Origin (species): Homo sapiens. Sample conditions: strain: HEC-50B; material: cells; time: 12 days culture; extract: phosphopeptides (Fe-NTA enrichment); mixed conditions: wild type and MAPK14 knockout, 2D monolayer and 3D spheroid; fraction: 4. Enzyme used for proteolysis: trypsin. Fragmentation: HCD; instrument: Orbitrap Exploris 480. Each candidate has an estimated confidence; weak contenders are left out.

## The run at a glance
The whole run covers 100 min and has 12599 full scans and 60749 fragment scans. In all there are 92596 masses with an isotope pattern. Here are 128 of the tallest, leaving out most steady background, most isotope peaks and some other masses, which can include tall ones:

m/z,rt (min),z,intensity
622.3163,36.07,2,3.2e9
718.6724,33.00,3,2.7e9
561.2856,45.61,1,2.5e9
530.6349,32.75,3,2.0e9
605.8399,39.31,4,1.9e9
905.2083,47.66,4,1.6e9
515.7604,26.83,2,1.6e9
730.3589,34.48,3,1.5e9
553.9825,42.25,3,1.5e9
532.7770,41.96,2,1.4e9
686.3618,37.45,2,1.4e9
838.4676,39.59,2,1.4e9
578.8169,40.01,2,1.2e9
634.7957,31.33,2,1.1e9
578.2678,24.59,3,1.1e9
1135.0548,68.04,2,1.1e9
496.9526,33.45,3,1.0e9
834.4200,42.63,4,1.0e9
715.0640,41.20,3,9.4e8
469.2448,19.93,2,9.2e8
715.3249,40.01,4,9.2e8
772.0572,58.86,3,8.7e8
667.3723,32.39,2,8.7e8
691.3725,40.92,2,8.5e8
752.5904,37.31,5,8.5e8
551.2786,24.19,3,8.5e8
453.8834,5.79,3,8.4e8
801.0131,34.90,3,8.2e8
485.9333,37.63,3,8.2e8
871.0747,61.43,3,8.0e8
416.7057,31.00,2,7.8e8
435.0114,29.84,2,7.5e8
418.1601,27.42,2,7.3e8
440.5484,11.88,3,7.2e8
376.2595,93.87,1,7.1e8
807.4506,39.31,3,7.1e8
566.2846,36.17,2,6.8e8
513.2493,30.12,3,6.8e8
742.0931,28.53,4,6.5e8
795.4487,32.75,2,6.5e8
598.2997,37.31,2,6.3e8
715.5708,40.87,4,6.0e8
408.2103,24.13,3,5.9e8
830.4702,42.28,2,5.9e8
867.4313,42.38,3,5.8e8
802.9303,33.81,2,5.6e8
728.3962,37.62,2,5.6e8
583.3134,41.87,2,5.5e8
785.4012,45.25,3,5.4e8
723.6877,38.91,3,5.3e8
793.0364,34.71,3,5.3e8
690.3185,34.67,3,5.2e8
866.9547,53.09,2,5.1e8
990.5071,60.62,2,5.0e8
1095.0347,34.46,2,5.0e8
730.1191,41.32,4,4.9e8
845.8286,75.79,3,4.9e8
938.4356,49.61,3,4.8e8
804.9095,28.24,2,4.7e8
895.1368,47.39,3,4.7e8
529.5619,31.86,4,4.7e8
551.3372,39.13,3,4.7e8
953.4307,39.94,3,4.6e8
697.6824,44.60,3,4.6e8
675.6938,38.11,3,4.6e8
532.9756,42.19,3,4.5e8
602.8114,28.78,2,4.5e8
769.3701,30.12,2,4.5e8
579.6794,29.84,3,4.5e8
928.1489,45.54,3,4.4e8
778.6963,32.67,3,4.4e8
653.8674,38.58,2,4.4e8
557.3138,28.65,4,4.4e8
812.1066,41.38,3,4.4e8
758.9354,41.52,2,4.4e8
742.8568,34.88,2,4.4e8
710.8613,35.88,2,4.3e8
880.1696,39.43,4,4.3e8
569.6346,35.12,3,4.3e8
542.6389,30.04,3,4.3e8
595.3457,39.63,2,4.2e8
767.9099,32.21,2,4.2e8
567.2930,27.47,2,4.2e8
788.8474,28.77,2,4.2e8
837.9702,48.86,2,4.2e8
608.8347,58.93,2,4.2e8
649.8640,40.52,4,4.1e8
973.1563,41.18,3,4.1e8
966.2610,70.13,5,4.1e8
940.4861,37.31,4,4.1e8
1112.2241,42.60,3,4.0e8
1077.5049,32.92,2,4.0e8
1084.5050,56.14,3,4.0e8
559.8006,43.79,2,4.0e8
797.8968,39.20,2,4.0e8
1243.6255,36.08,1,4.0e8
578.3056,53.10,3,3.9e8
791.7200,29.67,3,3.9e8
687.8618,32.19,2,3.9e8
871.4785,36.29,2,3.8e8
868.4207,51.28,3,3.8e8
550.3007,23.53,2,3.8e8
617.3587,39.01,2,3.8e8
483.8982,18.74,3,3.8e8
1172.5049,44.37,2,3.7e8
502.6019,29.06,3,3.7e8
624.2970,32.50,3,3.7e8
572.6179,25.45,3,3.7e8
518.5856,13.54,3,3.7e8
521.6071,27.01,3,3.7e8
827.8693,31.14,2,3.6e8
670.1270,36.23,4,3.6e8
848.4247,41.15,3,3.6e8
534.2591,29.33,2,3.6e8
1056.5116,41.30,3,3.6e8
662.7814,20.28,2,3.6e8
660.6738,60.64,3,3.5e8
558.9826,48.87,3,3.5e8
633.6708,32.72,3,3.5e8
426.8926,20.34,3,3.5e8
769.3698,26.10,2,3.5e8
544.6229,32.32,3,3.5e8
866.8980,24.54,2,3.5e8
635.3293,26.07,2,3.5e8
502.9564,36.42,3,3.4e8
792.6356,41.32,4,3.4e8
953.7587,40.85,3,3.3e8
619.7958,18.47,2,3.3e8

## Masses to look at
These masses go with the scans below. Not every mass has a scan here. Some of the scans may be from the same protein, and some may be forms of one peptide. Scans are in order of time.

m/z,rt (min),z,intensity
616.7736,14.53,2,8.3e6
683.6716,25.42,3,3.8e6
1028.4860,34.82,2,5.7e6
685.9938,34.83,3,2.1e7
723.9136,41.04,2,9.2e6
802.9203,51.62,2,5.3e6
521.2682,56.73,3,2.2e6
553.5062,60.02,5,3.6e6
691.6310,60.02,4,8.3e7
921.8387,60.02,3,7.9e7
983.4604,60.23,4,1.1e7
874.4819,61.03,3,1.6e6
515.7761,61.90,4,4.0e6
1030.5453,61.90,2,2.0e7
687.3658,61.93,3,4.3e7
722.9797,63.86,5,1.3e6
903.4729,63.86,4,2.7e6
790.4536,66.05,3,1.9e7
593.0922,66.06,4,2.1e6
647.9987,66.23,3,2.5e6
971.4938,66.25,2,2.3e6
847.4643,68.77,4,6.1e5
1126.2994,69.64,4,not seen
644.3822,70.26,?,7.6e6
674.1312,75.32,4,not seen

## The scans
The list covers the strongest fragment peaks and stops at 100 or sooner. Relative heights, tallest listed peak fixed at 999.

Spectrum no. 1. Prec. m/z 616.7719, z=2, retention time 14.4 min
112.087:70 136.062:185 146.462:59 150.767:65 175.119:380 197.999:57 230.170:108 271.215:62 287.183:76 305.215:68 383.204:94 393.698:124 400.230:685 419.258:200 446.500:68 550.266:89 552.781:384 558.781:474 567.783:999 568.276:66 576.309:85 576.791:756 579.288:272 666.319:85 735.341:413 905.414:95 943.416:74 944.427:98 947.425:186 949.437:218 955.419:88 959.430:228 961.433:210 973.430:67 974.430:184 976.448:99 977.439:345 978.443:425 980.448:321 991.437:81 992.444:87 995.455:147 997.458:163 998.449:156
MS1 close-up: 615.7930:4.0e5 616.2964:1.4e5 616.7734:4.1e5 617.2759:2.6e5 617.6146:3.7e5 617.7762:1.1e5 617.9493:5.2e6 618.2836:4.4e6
Identified fragments: imm. R-17 112.087; y1 175.119; tag ion 305.215; y3-17 383.204; y3 400.230; b1 419.258; p-98^2 567.783; b2 579.288; b3 666.319; b4-98 735.341
Rank 1: [TMTpro]-NC[Carbamidomethyl]SS[Phospho]PQR (0.95)

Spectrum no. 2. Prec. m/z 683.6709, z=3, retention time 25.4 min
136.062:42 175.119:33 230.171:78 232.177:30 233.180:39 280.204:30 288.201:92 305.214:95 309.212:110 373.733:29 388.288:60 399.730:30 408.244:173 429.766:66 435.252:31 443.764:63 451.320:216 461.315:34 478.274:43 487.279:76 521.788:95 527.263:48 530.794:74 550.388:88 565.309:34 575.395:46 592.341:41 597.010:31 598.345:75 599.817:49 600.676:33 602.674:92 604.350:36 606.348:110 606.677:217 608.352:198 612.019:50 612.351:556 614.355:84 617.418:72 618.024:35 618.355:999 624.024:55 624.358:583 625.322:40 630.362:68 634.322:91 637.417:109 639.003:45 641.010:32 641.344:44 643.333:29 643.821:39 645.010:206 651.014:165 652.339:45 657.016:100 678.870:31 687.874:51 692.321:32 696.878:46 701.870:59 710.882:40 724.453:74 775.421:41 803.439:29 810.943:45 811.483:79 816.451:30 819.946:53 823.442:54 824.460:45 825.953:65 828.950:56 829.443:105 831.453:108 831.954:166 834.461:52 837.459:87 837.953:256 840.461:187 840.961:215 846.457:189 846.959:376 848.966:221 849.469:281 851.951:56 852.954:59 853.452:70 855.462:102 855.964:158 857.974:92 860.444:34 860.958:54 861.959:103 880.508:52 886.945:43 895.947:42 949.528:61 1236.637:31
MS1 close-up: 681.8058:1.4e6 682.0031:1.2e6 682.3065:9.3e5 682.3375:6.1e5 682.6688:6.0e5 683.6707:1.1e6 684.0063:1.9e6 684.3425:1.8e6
Identified fragments: tag ion 305.214; b2^2 309.212; b3^2 373.733; b4-98^2 408.244; b5-98^2 443.764; y1 451.320; b1 461.315; b6-98^2 487.279; b6-18^2 527.263; b7-98^2 530.794; y2 550.388; b2 617.418; y3 637.417; p-98^3 651.014; y4 724.453; y6-98 880.508
Rank 1: [TMTpro]-RRES[Phospho]ASSS[Phospho]SSVK[TMTpro] (0.45) or [TMTpro]-RRES[Phospho]ASS[Phospho]SSSVK[TMTpro] (0.25) or [TMTpro]-RRES[Phospho]AS[Phospho]SSSSVK[TMTpro] (0.15) or [TMTpro]-RRES[Phospho]ASSSS[Phospho]SVK[TMTpro] (0.05)

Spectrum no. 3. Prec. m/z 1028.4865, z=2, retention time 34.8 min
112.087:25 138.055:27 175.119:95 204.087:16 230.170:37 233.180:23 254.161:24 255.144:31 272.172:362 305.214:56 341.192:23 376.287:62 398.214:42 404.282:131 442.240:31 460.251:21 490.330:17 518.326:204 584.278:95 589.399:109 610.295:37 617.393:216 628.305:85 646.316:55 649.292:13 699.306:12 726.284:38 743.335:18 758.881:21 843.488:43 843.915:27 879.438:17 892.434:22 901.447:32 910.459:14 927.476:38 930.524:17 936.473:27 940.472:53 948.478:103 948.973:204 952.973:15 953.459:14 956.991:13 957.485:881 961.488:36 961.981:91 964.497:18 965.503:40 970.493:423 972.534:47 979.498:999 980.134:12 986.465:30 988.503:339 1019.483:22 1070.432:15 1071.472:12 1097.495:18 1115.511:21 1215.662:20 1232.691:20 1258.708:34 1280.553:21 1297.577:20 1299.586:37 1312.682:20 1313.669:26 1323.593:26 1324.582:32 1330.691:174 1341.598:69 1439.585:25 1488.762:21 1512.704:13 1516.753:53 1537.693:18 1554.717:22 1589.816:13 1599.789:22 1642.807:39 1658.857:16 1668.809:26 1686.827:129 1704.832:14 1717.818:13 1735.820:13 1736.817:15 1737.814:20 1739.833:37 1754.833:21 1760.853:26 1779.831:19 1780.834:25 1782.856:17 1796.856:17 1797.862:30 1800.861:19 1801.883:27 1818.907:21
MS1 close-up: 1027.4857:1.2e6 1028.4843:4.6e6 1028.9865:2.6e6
Identified fragments: imm. R-17 112.087; y1 175.119; y2-18 254.161; y2-17 255.144; y2 272.172; tag ion 305.214; y3-18 341.192; a1 376.287; b1 404.282; y4-18 442.240; y4 460.251; a2 490.330; b2 518.326; a3 589.399; b3 617.393; y6-18 628.305; y6 646.316; y7-18 743.335; b5 843.488; b13-98^2 843.915; b14-98^2 892.434; b6 972.534; p-98^2 979.498; y9-98 986.465; p-18^2 1019.483; y10-98 1115.511; b9-98 1312.682; y12-98 1341.598; y12 1439.585; y14-98 1554.717; b12-98 1599.789; b13-98 1686.827
Rank 1: [TMTpro]-VNVPEES[Phospho]RN[Deamidated]GETSPR (0.85)

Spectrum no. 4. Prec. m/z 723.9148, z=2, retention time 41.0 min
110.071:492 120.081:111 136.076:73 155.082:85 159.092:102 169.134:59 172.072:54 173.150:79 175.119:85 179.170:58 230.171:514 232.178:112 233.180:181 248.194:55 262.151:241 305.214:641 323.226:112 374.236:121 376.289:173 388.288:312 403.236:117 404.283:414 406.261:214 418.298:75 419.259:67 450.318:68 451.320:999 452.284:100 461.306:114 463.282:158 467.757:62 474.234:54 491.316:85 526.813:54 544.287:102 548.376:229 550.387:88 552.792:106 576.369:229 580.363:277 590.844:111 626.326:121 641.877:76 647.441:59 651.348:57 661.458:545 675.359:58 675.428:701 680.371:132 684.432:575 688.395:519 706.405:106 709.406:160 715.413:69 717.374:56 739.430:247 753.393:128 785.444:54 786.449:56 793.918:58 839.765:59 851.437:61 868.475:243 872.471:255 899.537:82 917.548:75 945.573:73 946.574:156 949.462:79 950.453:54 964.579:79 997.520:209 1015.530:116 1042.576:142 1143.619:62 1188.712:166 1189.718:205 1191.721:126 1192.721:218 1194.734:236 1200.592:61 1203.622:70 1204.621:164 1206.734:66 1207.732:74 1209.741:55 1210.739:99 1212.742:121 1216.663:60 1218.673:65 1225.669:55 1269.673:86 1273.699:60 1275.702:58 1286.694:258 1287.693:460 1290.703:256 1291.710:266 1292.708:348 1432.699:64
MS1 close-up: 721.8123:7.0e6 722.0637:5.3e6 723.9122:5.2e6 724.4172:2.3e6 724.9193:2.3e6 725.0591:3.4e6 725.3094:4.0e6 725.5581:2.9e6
Identified fragments: tag ion 305.214; a1 376.289; b1 404.283; y1 451.320; b2 491.316; y3 661.458; b5-98 688.395; p-17^2 715.413; b6-98 785.444; y7-98 945.573
Rank 1: [TMTpro]-VSGGT[Phospho]PIK[TMTpro] (0.95)

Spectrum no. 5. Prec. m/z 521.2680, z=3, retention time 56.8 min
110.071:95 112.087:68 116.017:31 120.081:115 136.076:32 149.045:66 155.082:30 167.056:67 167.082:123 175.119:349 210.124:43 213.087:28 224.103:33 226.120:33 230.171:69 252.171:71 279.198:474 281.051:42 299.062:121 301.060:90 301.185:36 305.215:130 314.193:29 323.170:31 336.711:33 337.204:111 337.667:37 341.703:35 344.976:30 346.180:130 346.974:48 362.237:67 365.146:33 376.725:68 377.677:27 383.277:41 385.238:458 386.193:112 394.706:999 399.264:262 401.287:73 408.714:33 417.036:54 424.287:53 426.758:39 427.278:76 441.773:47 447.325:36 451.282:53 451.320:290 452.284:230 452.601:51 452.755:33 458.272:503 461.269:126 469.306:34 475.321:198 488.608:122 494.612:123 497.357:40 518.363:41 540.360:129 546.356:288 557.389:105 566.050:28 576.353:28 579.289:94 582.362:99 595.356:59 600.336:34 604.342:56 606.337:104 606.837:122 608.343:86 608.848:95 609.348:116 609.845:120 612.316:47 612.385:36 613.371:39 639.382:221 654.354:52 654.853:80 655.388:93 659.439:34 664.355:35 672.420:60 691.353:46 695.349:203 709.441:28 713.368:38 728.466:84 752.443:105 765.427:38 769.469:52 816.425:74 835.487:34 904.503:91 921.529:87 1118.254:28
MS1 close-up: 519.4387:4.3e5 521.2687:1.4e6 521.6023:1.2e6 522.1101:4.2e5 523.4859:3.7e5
Identified fragments: imm. R-17 112.087; imm. F 120.081; y1 175.119; y4^2 279.198; tag ion 305.215; y2-17 314.193; y5^2 336.711; y6-17^2 376.725; internal LLR 383.277; y6^2 385.238; a1 424.287; y7-98^2 426.758; y3-17 427.278; b1 452.284; p-98^3 488.608; y4-17 540.360; y4 557.389; internal PDLLR 595.356; b2 612.316; y5-17 655.388; y5 672.420; b3-98 695.349; y6-17 752.443; y6 769.469
Rank 1: [TMTpro]-FC[Carbamidomethyl]T[Phospho]PDLLRR (0.99)

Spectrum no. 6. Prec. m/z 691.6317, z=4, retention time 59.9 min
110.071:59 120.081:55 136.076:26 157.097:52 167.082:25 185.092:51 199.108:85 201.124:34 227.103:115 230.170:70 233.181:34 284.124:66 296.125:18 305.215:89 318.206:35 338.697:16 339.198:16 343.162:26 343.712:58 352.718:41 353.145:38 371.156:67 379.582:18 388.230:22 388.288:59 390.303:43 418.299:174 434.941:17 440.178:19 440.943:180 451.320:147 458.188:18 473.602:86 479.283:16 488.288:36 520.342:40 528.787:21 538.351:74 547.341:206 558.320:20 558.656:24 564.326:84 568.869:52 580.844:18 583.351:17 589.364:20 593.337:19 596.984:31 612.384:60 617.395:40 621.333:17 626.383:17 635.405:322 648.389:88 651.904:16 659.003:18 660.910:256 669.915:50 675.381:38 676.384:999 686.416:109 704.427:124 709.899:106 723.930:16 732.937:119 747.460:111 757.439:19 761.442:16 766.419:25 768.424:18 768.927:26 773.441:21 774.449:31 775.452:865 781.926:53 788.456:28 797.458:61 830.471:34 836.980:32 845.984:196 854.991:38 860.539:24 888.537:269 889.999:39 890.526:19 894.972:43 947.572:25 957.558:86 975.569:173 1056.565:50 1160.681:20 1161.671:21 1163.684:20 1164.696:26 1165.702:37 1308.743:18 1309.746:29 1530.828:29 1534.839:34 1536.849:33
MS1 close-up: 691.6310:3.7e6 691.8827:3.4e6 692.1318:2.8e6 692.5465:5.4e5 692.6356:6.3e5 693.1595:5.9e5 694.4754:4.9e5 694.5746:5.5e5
Identified fragments: internal SP-28 157.097; internal SP-18 167.082; internal SP 185.092; internal PE-28 199.108; internal LS 201.124; internal PE 227.103; internal PEG 284.124; tag ion 305.215; y3^2 318.206; y4-98^2 352.718; internal SPEG 371.156; a1 390.303; b1 418.299; y1 451.320; y7^3 473.602; y2-18 520.342; y2 538.351; b2 547.341; y5-98^2 568.869; y11^3 596.984; y6-98^2 612.384; y3-18 617.395; y3 635.405; a3 648.389; y7-98^2 660.910; b3 676.384; y4-98 704.427; y7^2 709.899; y9-98^2 732.937; a4 747.460; b4-18 757.439; b4 775.452; y9^2 781.926; y10-98^2 797.458; y11-98^2 845.984; a5 860.539; b5 888.537; y11^2 894.972; a6 947.572; b6-18 957.558; b6 975.569
Rank 1: [TMTpro]-IEEVLSPEGSPSK[TMTpro]S[Phospho]PSK[TMTpro] (0.99)

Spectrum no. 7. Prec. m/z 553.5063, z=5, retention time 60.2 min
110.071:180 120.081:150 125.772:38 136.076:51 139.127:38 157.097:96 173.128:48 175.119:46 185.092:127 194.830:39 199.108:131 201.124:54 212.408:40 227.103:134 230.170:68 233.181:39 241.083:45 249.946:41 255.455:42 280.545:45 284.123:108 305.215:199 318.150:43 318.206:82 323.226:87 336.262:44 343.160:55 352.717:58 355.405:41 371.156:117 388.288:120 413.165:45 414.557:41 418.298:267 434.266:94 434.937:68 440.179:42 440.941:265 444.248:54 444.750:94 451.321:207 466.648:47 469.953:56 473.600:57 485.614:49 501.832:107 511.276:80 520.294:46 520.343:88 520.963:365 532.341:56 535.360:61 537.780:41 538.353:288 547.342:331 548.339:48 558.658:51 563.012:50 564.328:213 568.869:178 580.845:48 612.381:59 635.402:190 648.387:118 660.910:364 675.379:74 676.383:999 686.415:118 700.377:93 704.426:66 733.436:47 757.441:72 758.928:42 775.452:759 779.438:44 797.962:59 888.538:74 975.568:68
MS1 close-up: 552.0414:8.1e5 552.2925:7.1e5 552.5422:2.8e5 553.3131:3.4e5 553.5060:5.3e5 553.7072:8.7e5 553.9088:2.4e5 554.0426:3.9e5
The same neutral mass as scan 6, in a different charge state and at about the same time. Shared peaks include scan 6's b4, b5, b6, y1, y2, y3, y3^2 and y7^3.
Identified fragments: internal SP-28 157.097; internal LS-28 173.128; internal SP 185.092; internal PE-28 199.108; internal LS 201.124; internal PE 227.103; internal PEG 284.123; tag ion 305.215; y3^2 318.206; y4-98^2 352.717; internal SPEG 371.156; b1 418.298; y1 451.321; y7^3 473.600; y2-18 520.343; y2 538.353; b2 547.342; y5-98^2 568.869; y6-98^2 612.381; y3 635.402; a3 648.387; y7-98^2 660.910; b3 676.383; y4-98 704.426; b4-18 757.441; b4 775.452; b5 888.538; b6 975.568
Rank 1: [TMTpro]-IEEVLSPEGSPSK[TMTpro]S[Phospho]PSK[TMTpro] (0.99)

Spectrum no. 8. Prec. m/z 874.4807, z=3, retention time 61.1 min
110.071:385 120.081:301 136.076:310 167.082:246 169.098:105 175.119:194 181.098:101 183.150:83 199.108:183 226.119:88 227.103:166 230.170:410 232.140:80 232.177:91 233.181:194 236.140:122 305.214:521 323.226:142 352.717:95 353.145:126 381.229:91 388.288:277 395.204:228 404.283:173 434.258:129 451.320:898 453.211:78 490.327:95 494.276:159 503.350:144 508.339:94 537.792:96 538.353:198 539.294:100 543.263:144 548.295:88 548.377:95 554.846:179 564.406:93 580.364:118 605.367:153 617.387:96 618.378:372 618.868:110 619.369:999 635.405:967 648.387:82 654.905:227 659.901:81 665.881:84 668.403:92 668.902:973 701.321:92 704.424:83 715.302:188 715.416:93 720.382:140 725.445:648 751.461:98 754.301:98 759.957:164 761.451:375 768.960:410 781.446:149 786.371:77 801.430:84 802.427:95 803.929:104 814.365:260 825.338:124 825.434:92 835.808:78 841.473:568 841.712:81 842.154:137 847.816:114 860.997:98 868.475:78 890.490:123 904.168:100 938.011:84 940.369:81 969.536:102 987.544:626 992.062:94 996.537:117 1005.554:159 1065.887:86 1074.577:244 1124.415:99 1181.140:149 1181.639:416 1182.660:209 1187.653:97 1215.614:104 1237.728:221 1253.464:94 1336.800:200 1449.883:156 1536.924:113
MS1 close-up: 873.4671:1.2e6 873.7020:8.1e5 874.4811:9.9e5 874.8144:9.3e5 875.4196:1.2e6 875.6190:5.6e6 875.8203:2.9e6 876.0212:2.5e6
Identified fragments: internal PE-28 199.108; internal PE 227.103; tag ion 305.214; y4-98^2 352.717; y5-98^2 381.229; b1 434.258; y1 451.320; b3^2 490.327; y7-98^2 494.276; y8-98^2 537.792; y2 538.353; y7^2 543.263; b4^2 554.846; y3-17 618.378; b5^2 619.369; y3 635.405; b6-18^2 659.901; b6^2 668.902; y4-98 704.424; b7^2 725.445; b8-18^2 759.957; y5-98 761.451; b8^2 768.960; p-18^3 868.475; y6-98 890.490; y7-98 987.544; y8-98 1074.577; y9-98 1187.653; b5 1237.728; b6 1336.800; b7 1449.883; b8 1536.924
Rank 1: [TMTpro]-EK[TMTpro]IEEVLSPEGS[Phospho]PSK[TMTpro] (0.99)

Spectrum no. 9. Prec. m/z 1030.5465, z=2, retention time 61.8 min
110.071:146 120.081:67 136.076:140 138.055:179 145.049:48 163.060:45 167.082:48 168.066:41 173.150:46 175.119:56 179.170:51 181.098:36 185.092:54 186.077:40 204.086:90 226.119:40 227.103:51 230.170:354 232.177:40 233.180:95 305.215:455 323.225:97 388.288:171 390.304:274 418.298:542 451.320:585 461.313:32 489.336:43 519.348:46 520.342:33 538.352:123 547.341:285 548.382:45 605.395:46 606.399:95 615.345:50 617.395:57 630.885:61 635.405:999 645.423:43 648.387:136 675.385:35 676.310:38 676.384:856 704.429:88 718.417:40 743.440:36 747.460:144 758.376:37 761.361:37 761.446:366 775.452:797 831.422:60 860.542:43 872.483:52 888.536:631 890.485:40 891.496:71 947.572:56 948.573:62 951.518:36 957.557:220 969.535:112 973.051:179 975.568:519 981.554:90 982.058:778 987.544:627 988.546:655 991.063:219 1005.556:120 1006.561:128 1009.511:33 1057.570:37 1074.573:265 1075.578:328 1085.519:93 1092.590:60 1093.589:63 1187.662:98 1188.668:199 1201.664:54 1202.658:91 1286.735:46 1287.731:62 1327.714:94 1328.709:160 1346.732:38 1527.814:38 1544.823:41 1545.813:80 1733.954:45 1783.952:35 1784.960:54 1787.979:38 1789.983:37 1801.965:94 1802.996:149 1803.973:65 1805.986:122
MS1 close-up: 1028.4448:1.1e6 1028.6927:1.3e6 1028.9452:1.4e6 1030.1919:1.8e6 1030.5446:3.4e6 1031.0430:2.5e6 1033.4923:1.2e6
Compared with scan 8, the neutral mass is about 561.34 Da lighter. Shared peaks include scan 8's y1, y2 and y3. Moved by the same mass: scan 8's b5 to 676.384 (b3 here), b6 to 775.452 (b4 here), b7 to 888.536 (b5 here), b8 to 975.568 (b6 here).
Identified fragments: internal SP-18 167.082; internal SP 185.092; internal PE 227.103; tag ion 305.215; a1 390.304; b1 418.298; y1 451.320; a2 519.348; y2-18 520.342; y2 538.352; b2 547.341; y3-18 617.395; y3 635.405; a3 648.387; b3 676.384; y4-98 704.429; a4 747.460; y5-98 761.446; b4 775.452; a5 860.542; b5 888.536; y6-98 890.485; a6 947.572; a6 13C 948.573; b6-18 957.557; b6 975.568; p-98^2 981.554; y7-98 987.544; y7-98 13C 988.546; y8-98 1074.573; y8-98 13C 1075.578; y7 1085.519; y9-98 1187.662; b8 1201.664; y10-98 1286.735; y10-98 13C 1287.731; b10-98 1327.714; y12-98 1544.823
Rank 1: [TMTpro]-IEEVLSPEGS[Phospho]PSK[TMTpro] (0.99)

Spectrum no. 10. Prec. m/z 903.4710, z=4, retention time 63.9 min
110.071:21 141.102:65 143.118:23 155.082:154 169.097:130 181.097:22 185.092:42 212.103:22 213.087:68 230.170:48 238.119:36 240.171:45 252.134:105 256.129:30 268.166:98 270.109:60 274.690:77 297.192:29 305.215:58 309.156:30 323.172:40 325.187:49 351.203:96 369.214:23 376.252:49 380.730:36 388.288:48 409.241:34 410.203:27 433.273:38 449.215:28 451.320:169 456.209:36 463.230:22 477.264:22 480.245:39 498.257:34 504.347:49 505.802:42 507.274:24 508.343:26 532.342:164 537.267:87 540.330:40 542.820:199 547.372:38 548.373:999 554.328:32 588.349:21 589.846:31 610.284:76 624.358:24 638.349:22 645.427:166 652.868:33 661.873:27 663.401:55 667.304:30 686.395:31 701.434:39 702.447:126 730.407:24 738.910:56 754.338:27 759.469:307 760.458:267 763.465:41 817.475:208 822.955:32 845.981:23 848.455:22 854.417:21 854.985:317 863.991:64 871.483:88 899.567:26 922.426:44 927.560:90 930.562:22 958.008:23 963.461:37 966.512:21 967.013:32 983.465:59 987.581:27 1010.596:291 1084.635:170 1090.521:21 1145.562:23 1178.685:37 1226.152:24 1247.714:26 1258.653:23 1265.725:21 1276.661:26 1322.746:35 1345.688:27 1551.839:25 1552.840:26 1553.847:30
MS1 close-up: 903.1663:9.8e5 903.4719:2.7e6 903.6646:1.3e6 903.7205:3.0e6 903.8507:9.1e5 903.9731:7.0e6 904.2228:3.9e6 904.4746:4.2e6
Identified fragments: internal PA-28 141.102; internal GP 155.082; internal PA 169.097; internal PD-28 185.092; internal GGP 212.103; internal PD 213.087; internal PAS-18 238.119; internal PGP 252.134; internal PAS 256.129; internal PAV 268.166; internal GPD 270.109; y2^2 274.690; tag ion 305.215; internal GPGP 309.156; internal PGPA 323.172; internal LGGP 325.187; internal PAVT 369.214; b1 376.252; y4^2 380.730; y5^2 409.241; internal PASGP 410.203; b2 433.273; y1 451.320; internal PASAE 456.209; internal PAVTE 498.257; a3 504.347; b3 532.342; internal PGLGPD 537.267; y8^2 542.820; y2 548.373; b4 645.427; y3 663.401; b5 702.447; b6 759.469; y4 760.458; y5 817.475; a8 899.567; b8 927.560; y6 930.562; y7 987.581; b9-98 1010.596; y8 1084.635; b11-98 1178.685; b11-18 1258.653; b12-98 1265.725; b11 1276.661; b13-98 1322.746; b12-18 1345.688
Rank 1: [TMTpro]-AGVLGGPAT[Phospho]PASGPGPASAEPAVTEPGLGPDPK[TMTpro] (0.99)

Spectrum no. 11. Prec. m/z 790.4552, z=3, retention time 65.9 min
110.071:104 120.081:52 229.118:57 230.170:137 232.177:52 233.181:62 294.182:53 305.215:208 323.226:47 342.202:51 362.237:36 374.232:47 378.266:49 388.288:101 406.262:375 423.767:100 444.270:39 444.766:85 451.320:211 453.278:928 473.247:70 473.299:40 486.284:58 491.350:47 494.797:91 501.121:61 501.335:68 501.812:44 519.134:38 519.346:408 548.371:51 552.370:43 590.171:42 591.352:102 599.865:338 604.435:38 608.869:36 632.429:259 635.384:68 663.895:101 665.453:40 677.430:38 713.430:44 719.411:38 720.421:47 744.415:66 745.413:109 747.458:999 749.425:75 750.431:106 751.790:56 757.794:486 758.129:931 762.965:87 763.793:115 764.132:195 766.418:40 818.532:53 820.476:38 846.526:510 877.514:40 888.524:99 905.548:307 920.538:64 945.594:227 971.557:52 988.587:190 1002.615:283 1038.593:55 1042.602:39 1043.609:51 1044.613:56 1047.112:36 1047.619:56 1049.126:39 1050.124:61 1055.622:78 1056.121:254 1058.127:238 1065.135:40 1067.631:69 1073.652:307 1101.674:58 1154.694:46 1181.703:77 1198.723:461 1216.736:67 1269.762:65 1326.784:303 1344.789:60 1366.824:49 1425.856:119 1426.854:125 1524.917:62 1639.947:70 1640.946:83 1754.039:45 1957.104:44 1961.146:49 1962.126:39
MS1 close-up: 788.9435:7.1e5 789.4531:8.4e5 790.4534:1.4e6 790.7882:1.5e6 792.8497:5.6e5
Identified fragments: internal ID 229.118; tag ion 305.215; internal IID 342.202; a1 378.266; b1 406.262; y5-18^2 444.270; y5-17^2 444.766; y1 451.320; y5^2 453.278; a2 491.350; y6-98^2 494.797; b2-18 501.335; b2 519.346; y8-98^2 599.865; a3 604.435; b3 632.429; y9-98^2 635.384; y10-98^2 663.895; y3-17 677.430; y11-98^2 713.430; b4 747.458; p-98^3 757.794; p-98^3 13C 758.129; y12-98^2 762.965; a5 818.532; y13-98^2 820.476; b5 846.526; y5-17 888.524; y5 905.548; b6 945.594; y6-98 988.587; b7 1002.615; b8 1073.652; y7-98 1101.674; y8-98 1198.723; y9-98 1269.762; y10-98 1326.784; b11-98 1366.824; y11-98 1425.856; y11-98 13C 1426.854; y12-98 1524.917; y13-98 1639.947; y13-98 13C 1640.946
Rank 1: [TMTpro]-TIIDVVGAPLT[Phospho]PNSRK[TMTpro] (0.99)

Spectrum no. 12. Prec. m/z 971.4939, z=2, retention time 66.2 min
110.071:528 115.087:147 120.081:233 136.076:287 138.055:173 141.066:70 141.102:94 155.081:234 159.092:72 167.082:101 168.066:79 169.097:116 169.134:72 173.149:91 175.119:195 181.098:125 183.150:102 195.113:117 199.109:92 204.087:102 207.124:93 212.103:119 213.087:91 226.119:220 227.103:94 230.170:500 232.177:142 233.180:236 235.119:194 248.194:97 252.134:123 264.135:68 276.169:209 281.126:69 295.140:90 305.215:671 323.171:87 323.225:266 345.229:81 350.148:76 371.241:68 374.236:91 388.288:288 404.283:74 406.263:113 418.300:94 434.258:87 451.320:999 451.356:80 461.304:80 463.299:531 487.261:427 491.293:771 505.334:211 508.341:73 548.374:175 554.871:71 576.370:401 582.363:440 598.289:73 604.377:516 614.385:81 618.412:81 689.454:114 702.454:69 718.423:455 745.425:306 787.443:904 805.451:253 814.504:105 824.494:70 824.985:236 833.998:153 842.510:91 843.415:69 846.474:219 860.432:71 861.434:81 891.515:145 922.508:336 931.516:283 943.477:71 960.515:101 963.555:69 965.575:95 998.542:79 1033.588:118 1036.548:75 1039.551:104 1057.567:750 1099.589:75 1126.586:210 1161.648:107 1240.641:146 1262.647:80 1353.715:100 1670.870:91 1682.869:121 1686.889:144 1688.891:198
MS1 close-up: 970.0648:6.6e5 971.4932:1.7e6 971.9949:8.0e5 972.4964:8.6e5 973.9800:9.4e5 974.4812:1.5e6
Identified fragments: imm. Y 136.076; imm. W 159.092; tag ion 305.215; y1 451.320; a1 463.299; b1 491.293; y2 582.363; b2 604.377; b3 718.423; y3 745.425; b4-98 787.443; y4 846.474; p-98^2 922.508; y5 960.515; b6-98 998.542; y6-18 1039.551; y6 1057.567; b7-98 1099.589; y7-98 1126.586; y8-98 1240.641; b8-98 1262.647; y9-98 1353.715
Rank 1: [TMTpro]-WLNS[Phospho]PNTYMK[TMTpro] (0.99)

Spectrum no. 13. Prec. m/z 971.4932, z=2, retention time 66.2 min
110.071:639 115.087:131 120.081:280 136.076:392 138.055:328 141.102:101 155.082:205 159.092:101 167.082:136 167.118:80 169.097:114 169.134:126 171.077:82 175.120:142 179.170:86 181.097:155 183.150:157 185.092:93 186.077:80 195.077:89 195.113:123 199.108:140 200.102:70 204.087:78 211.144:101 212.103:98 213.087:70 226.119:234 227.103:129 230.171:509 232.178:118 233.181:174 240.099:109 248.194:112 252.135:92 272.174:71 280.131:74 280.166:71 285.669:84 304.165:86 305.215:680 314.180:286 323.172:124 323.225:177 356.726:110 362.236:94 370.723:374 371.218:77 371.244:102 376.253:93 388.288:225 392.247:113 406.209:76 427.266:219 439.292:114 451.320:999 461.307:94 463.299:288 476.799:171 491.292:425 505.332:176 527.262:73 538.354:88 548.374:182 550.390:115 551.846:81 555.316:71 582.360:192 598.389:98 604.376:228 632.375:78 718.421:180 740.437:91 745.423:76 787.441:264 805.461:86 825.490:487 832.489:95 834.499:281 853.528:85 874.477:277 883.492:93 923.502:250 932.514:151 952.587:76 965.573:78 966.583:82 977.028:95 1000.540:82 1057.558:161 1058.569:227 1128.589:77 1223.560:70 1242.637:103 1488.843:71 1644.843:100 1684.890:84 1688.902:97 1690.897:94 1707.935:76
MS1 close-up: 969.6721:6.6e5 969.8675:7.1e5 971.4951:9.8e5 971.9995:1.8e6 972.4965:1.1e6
Same precursor as scan 12 and at about the same time. Shared peaks include scan 12's b1, b2, b3, y1, y2, y3 and y6.
Identified fragments: imm. Y 136.076; imm. W 159.092; tag ion 305.215; y1 451.320; a1 463.299; b1 491.292; y2 582.360; b2 604.376; b3 718.421; y3 745.423; b4-98 787.441; y6 1057.558
Rank 1: [TMTpro]-WLNS[Phospho]PNTYMK[TMTpro] (0.98)

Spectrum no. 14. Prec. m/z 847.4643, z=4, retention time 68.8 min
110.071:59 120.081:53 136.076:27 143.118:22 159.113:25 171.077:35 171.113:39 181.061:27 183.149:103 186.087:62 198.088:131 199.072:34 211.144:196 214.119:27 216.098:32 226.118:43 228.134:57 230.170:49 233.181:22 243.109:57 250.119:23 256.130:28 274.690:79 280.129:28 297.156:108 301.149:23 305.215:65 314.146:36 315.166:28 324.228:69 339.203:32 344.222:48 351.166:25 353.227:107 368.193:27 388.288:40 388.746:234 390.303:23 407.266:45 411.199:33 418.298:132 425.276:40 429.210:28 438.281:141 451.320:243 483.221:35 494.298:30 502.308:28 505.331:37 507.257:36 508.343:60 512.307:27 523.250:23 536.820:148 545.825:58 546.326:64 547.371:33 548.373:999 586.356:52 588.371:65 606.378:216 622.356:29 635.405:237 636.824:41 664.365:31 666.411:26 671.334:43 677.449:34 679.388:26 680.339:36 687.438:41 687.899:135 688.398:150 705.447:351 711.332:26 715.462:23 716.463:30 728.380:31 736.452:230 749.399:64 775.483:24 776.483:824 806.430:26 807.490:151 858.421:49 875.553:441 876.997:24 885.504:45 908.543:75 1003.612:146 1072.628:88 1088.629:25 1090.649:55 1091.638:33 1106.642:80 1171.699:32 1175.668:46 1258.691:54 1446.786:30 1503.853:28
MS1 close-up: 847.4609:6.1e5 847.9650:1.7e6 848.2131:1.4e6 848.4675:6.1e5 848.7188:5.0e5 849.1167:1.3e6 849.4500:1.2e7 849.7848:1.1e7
Identified fragments: no assignments
Rank 1: no reliable match

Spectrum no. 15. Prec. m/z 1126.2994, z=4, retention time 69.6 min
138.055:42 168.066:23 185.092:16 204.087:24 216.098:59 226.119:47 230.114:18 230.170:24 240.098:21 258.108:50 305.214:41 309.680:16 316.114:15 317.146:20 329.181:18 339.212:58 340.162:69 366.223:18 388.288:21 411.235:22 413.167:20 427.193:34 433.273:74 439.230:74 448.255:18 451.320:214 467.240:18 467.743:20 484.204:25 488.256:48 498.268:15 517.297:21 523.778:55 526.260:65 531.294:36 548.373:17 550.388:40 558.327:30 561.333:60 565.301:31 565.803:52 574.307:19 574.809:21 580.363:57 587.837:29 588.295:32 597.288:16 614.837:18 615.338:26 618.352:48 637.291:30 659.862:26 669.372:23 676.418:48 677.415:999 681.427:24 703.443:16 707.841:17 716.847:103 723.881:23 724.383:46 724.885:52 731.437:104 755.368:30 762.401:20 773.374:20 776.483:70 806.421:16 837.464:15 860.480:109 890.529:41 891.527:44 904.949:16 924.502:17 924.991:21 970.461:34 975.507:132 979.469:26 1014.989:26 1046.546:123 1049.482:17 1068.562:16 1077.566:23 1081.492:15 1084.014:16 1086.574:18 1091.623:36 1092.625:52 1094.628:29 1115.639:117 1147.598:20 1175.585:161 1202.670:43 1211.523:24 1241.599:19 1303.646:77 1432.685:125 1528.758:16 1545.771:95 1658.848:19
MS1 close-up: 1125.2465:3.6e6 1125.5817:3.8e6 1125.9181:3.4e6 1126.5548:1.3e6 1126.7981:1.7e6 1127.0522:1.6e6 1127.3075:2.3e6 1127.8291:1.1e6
Identified fragments: internal SP 185.092; internal SQ 216.098; internal PQ 226.119; internal QT 230.114; internal EQ-18 240.098; internal EQ 258.108; tag ion 305.214; internal EDA 316.114; internal SQT 317.146; internal SQI 329.181; y3^2 339.212; internal PQN 340.162; internal SPQN 427.193; b1 433.273; internal PQNV 439.230; y1 451.320; y7^2 558.327; b2 561.333; y2 580.363; b3 618.352; y3 677.415; a4 703.443; b4 731.437; y4 776.483; b5 860.480; y5 890.529; y5 13C 891.527; b6 975.507; b7 1046.546; y7 1115.639; a8 1147.598; b8 1175.585; y8 1202.670; b9 1303.646; b10 1432.685; b11-17 1528.758; b11 1545.771; b12 1658.848
Rank 1: [TMTpro]-QQGLEDAEQELLS[Phospho]DDASSVSQIQSQTQSPQNVPEK[TMTpro] (0.70) or [TMTpro]-QQGLEDAEQELLSDDASSVSQIQS[Phospho]QTQSPQNVPEK[TMTpro] (0.05) or [TMTpro]-QQGLEDAEQELLSDDASSVS[Phospho]QIQSQTQSPQNVPEK[TMTpro] (0.05) or [TMTpro]-QQGLEDAEQELLSDDASS[Phospho]VSQIQSQTQSPQNVPEK[TMTpro] (0.05)

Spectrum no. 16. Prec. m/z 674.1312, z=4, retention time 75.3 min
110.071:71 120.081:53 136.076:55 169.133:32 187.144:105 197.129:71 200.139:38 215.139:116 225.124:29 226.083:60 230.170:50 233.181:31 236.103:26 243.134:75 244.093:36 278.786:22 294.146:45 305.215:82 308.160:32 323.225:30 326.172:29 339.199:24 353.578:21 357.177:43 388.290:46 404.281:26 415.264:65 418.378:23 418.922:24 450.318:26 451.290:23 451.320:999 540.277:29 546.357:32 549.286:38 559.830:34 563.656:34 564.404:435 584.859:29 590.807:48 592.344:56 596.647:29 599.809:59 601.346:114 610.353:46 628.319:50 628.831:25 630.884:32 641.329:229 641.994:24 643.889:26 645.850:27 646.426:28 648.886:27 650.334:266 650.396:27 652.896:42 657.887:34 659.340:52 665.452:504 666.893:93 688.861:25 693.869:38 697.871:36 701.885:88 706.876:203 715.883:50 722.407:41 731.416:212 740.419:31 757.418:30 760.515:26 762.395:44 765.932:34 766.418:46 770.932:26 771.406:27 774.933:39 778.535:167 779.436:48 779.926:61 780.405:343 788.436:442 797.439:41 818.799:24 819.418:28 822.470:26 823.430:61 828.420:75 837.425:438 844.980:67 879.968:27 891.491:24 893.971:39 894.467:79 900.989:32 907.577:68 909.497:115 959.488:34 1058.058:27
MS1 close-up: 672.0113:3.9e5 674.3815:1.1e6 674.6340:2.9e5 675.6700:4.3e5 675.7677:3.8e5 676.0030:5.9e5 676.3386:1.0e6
Identified fragments: internal TI-28 187.144; internal TI-18 197.129; internal TI 215.139; internal IE-18 225.124; internal EN-18 226.083; internal IE 243.134; internal EN 244.093; tag ion 305.215; internal IEN 357.177; b1 404.281; b5-98^2 415.264; y1 451.320; b7-18^2 549.286; b8-98^2 559.830; y2 564.404; b8-18^2 599.809; b9-98^2 610.353; b9-18^2 650.334; b9^2 659.340; y3 665.452; b10-98^2 666.893; b10-18^2 706.876; b10^2 715.883; b11-98^2 731.416; y4 778.535; b11^2 780.405; b12-98^2 788.436; b12-18^2 828.420; b12^2 837.425; b13-98^2 844.980; b13^2 893.971; b13^2 13C 894.467; y5 907.577
Rank 1: [TMTpro]-VSRLS[Phospho]TSTTIENIEITIK[TMTpro] (0.55) or [TMTpro]-VS[Phospho]RLSTSTTIENIEITIK[TMTpro] (0.30) or [TMTpro]-VSRLSTS[Phospho]TTIENIEITIK[TMTpro] (0.05)

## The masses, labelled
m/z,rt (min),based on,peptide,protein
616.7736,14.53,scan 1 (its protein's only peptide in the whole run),[TMTpro]-NC[Carbamidomethyl]SS[Phospho]PQR,MYLK (rests on one peptide)
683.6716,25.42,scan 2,[TMTpro]-RRES[Phospho]ASSS[Phospho]SSVK[TMTpro] (site uncertain),DMAP1
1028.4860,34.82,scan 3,[TMTpro]-VNVPEES[Phospho]RN[Deamidated]GETSPR,ADD3
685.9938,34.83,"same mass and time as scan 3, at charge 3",[TMTpro]-VNVPEES[Phospho]RN[Deamidated]GETSPR,ADD3
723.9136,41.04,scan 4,[TMTpro]-VSGGT[Phospho]PIK[TMTpro],ADD3
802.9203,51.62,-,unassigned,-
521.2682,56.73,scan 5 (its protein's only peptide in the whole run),[TMTpro]-FC[Carbamidomethyl]T[Phospho]PDLLRR,CFAP418 (rests on one peptide)
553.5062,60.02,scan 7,[TMTpro]-IEEVLSPEGSPSK[TMTpro]S[Phospho]PSK[TMTpro],ADD3
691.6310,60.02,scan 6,[TMTpro]-IEEVLSPEGSPSK[TMTpro]S[Phospho]PSK[TMTpro],ADD3
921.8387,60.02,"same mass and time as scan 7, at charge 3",[TMTpro]-IEEVLSPEGSPSK[TMTpro]S[Phospho]PSK[TMTpro],ADD3
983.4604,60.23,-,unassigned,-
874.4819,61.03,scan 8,[TMTpro]-EK[TMTpro]IEEVLSPEGS[Phospho]PSK[TMTpro],ADD3
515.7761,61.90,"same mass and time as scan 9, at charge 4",[TMTpro]-IEEVLSPEGS[Phospho]PSK[TMTpro],ADD3
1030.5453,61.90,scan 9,[TMTpro]-IEEVLSPEGS[Phospho]PSK[TMTpro],ADD3
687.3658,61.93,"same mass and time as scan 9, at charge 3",[TMTpro]-IEEVLSPEGS[Phospho]PSK[TMTpro],ADD3
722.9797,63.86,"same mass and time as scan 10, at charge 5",[TMTpro]-AGVLGGPAT[Phospho]PASGPGPASAEPAVTEPGLGPDPK[TMTpro],DMAP1
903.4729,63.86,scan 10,[TMTpro]-AGVLGGPAT[Phospho]PASGPGPASAEPAVTEPGLGPDPK[TMTpro],DMAP1
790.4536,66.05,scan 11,[TMTpro]-TIIDVVGAPLT[Phospho]PNSRK[TMTpro],DMAP1
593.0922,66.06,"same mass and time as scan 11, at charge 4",[TMTpro]-TIIDVVGAPLT[Phospho]PNSRK[TMTpro],DMAP1
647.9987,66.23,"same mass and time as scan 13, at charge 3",[TMTpro]-WLNS[Phospho]PNTYMK[TMTpro],ADD3
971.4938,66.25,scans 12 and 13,[TMTpro]-WLNS[Phospho]PNTYMK[TMTpro],ADD3
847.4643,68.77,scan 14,unassigned,-
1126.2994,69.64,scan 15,[TMTpro]-QQGLEDAEQELLS[Phospho]DDASSVSQIQSQTQSPQNVPEK[TMTpro] (site uncertain),ADD3
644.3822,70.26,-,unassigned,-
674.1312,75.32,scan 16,[TMTpro]-VSRLS[Phospho]TSTTIENIEITIK[TMTpro] (site uncertain),ADD3

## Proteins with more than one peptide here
- Scans 2, 10 and 11: 3 peptides of DNA methyltransferase 1-associated protein 1 (DMAP1, Q9NPF5). These scans cover residues 401-433 and 435-462 of its 467 residues.
- Scans 3, 4, 6, 7, 8, 9, 12, 13, 15 and 16: 8 peptides of Gamma-adducin (ADD3, Q9UEY8). These scans cover residues 439-463, 477-484, 573-607, 646-663 and 666-684 of its 706 residues.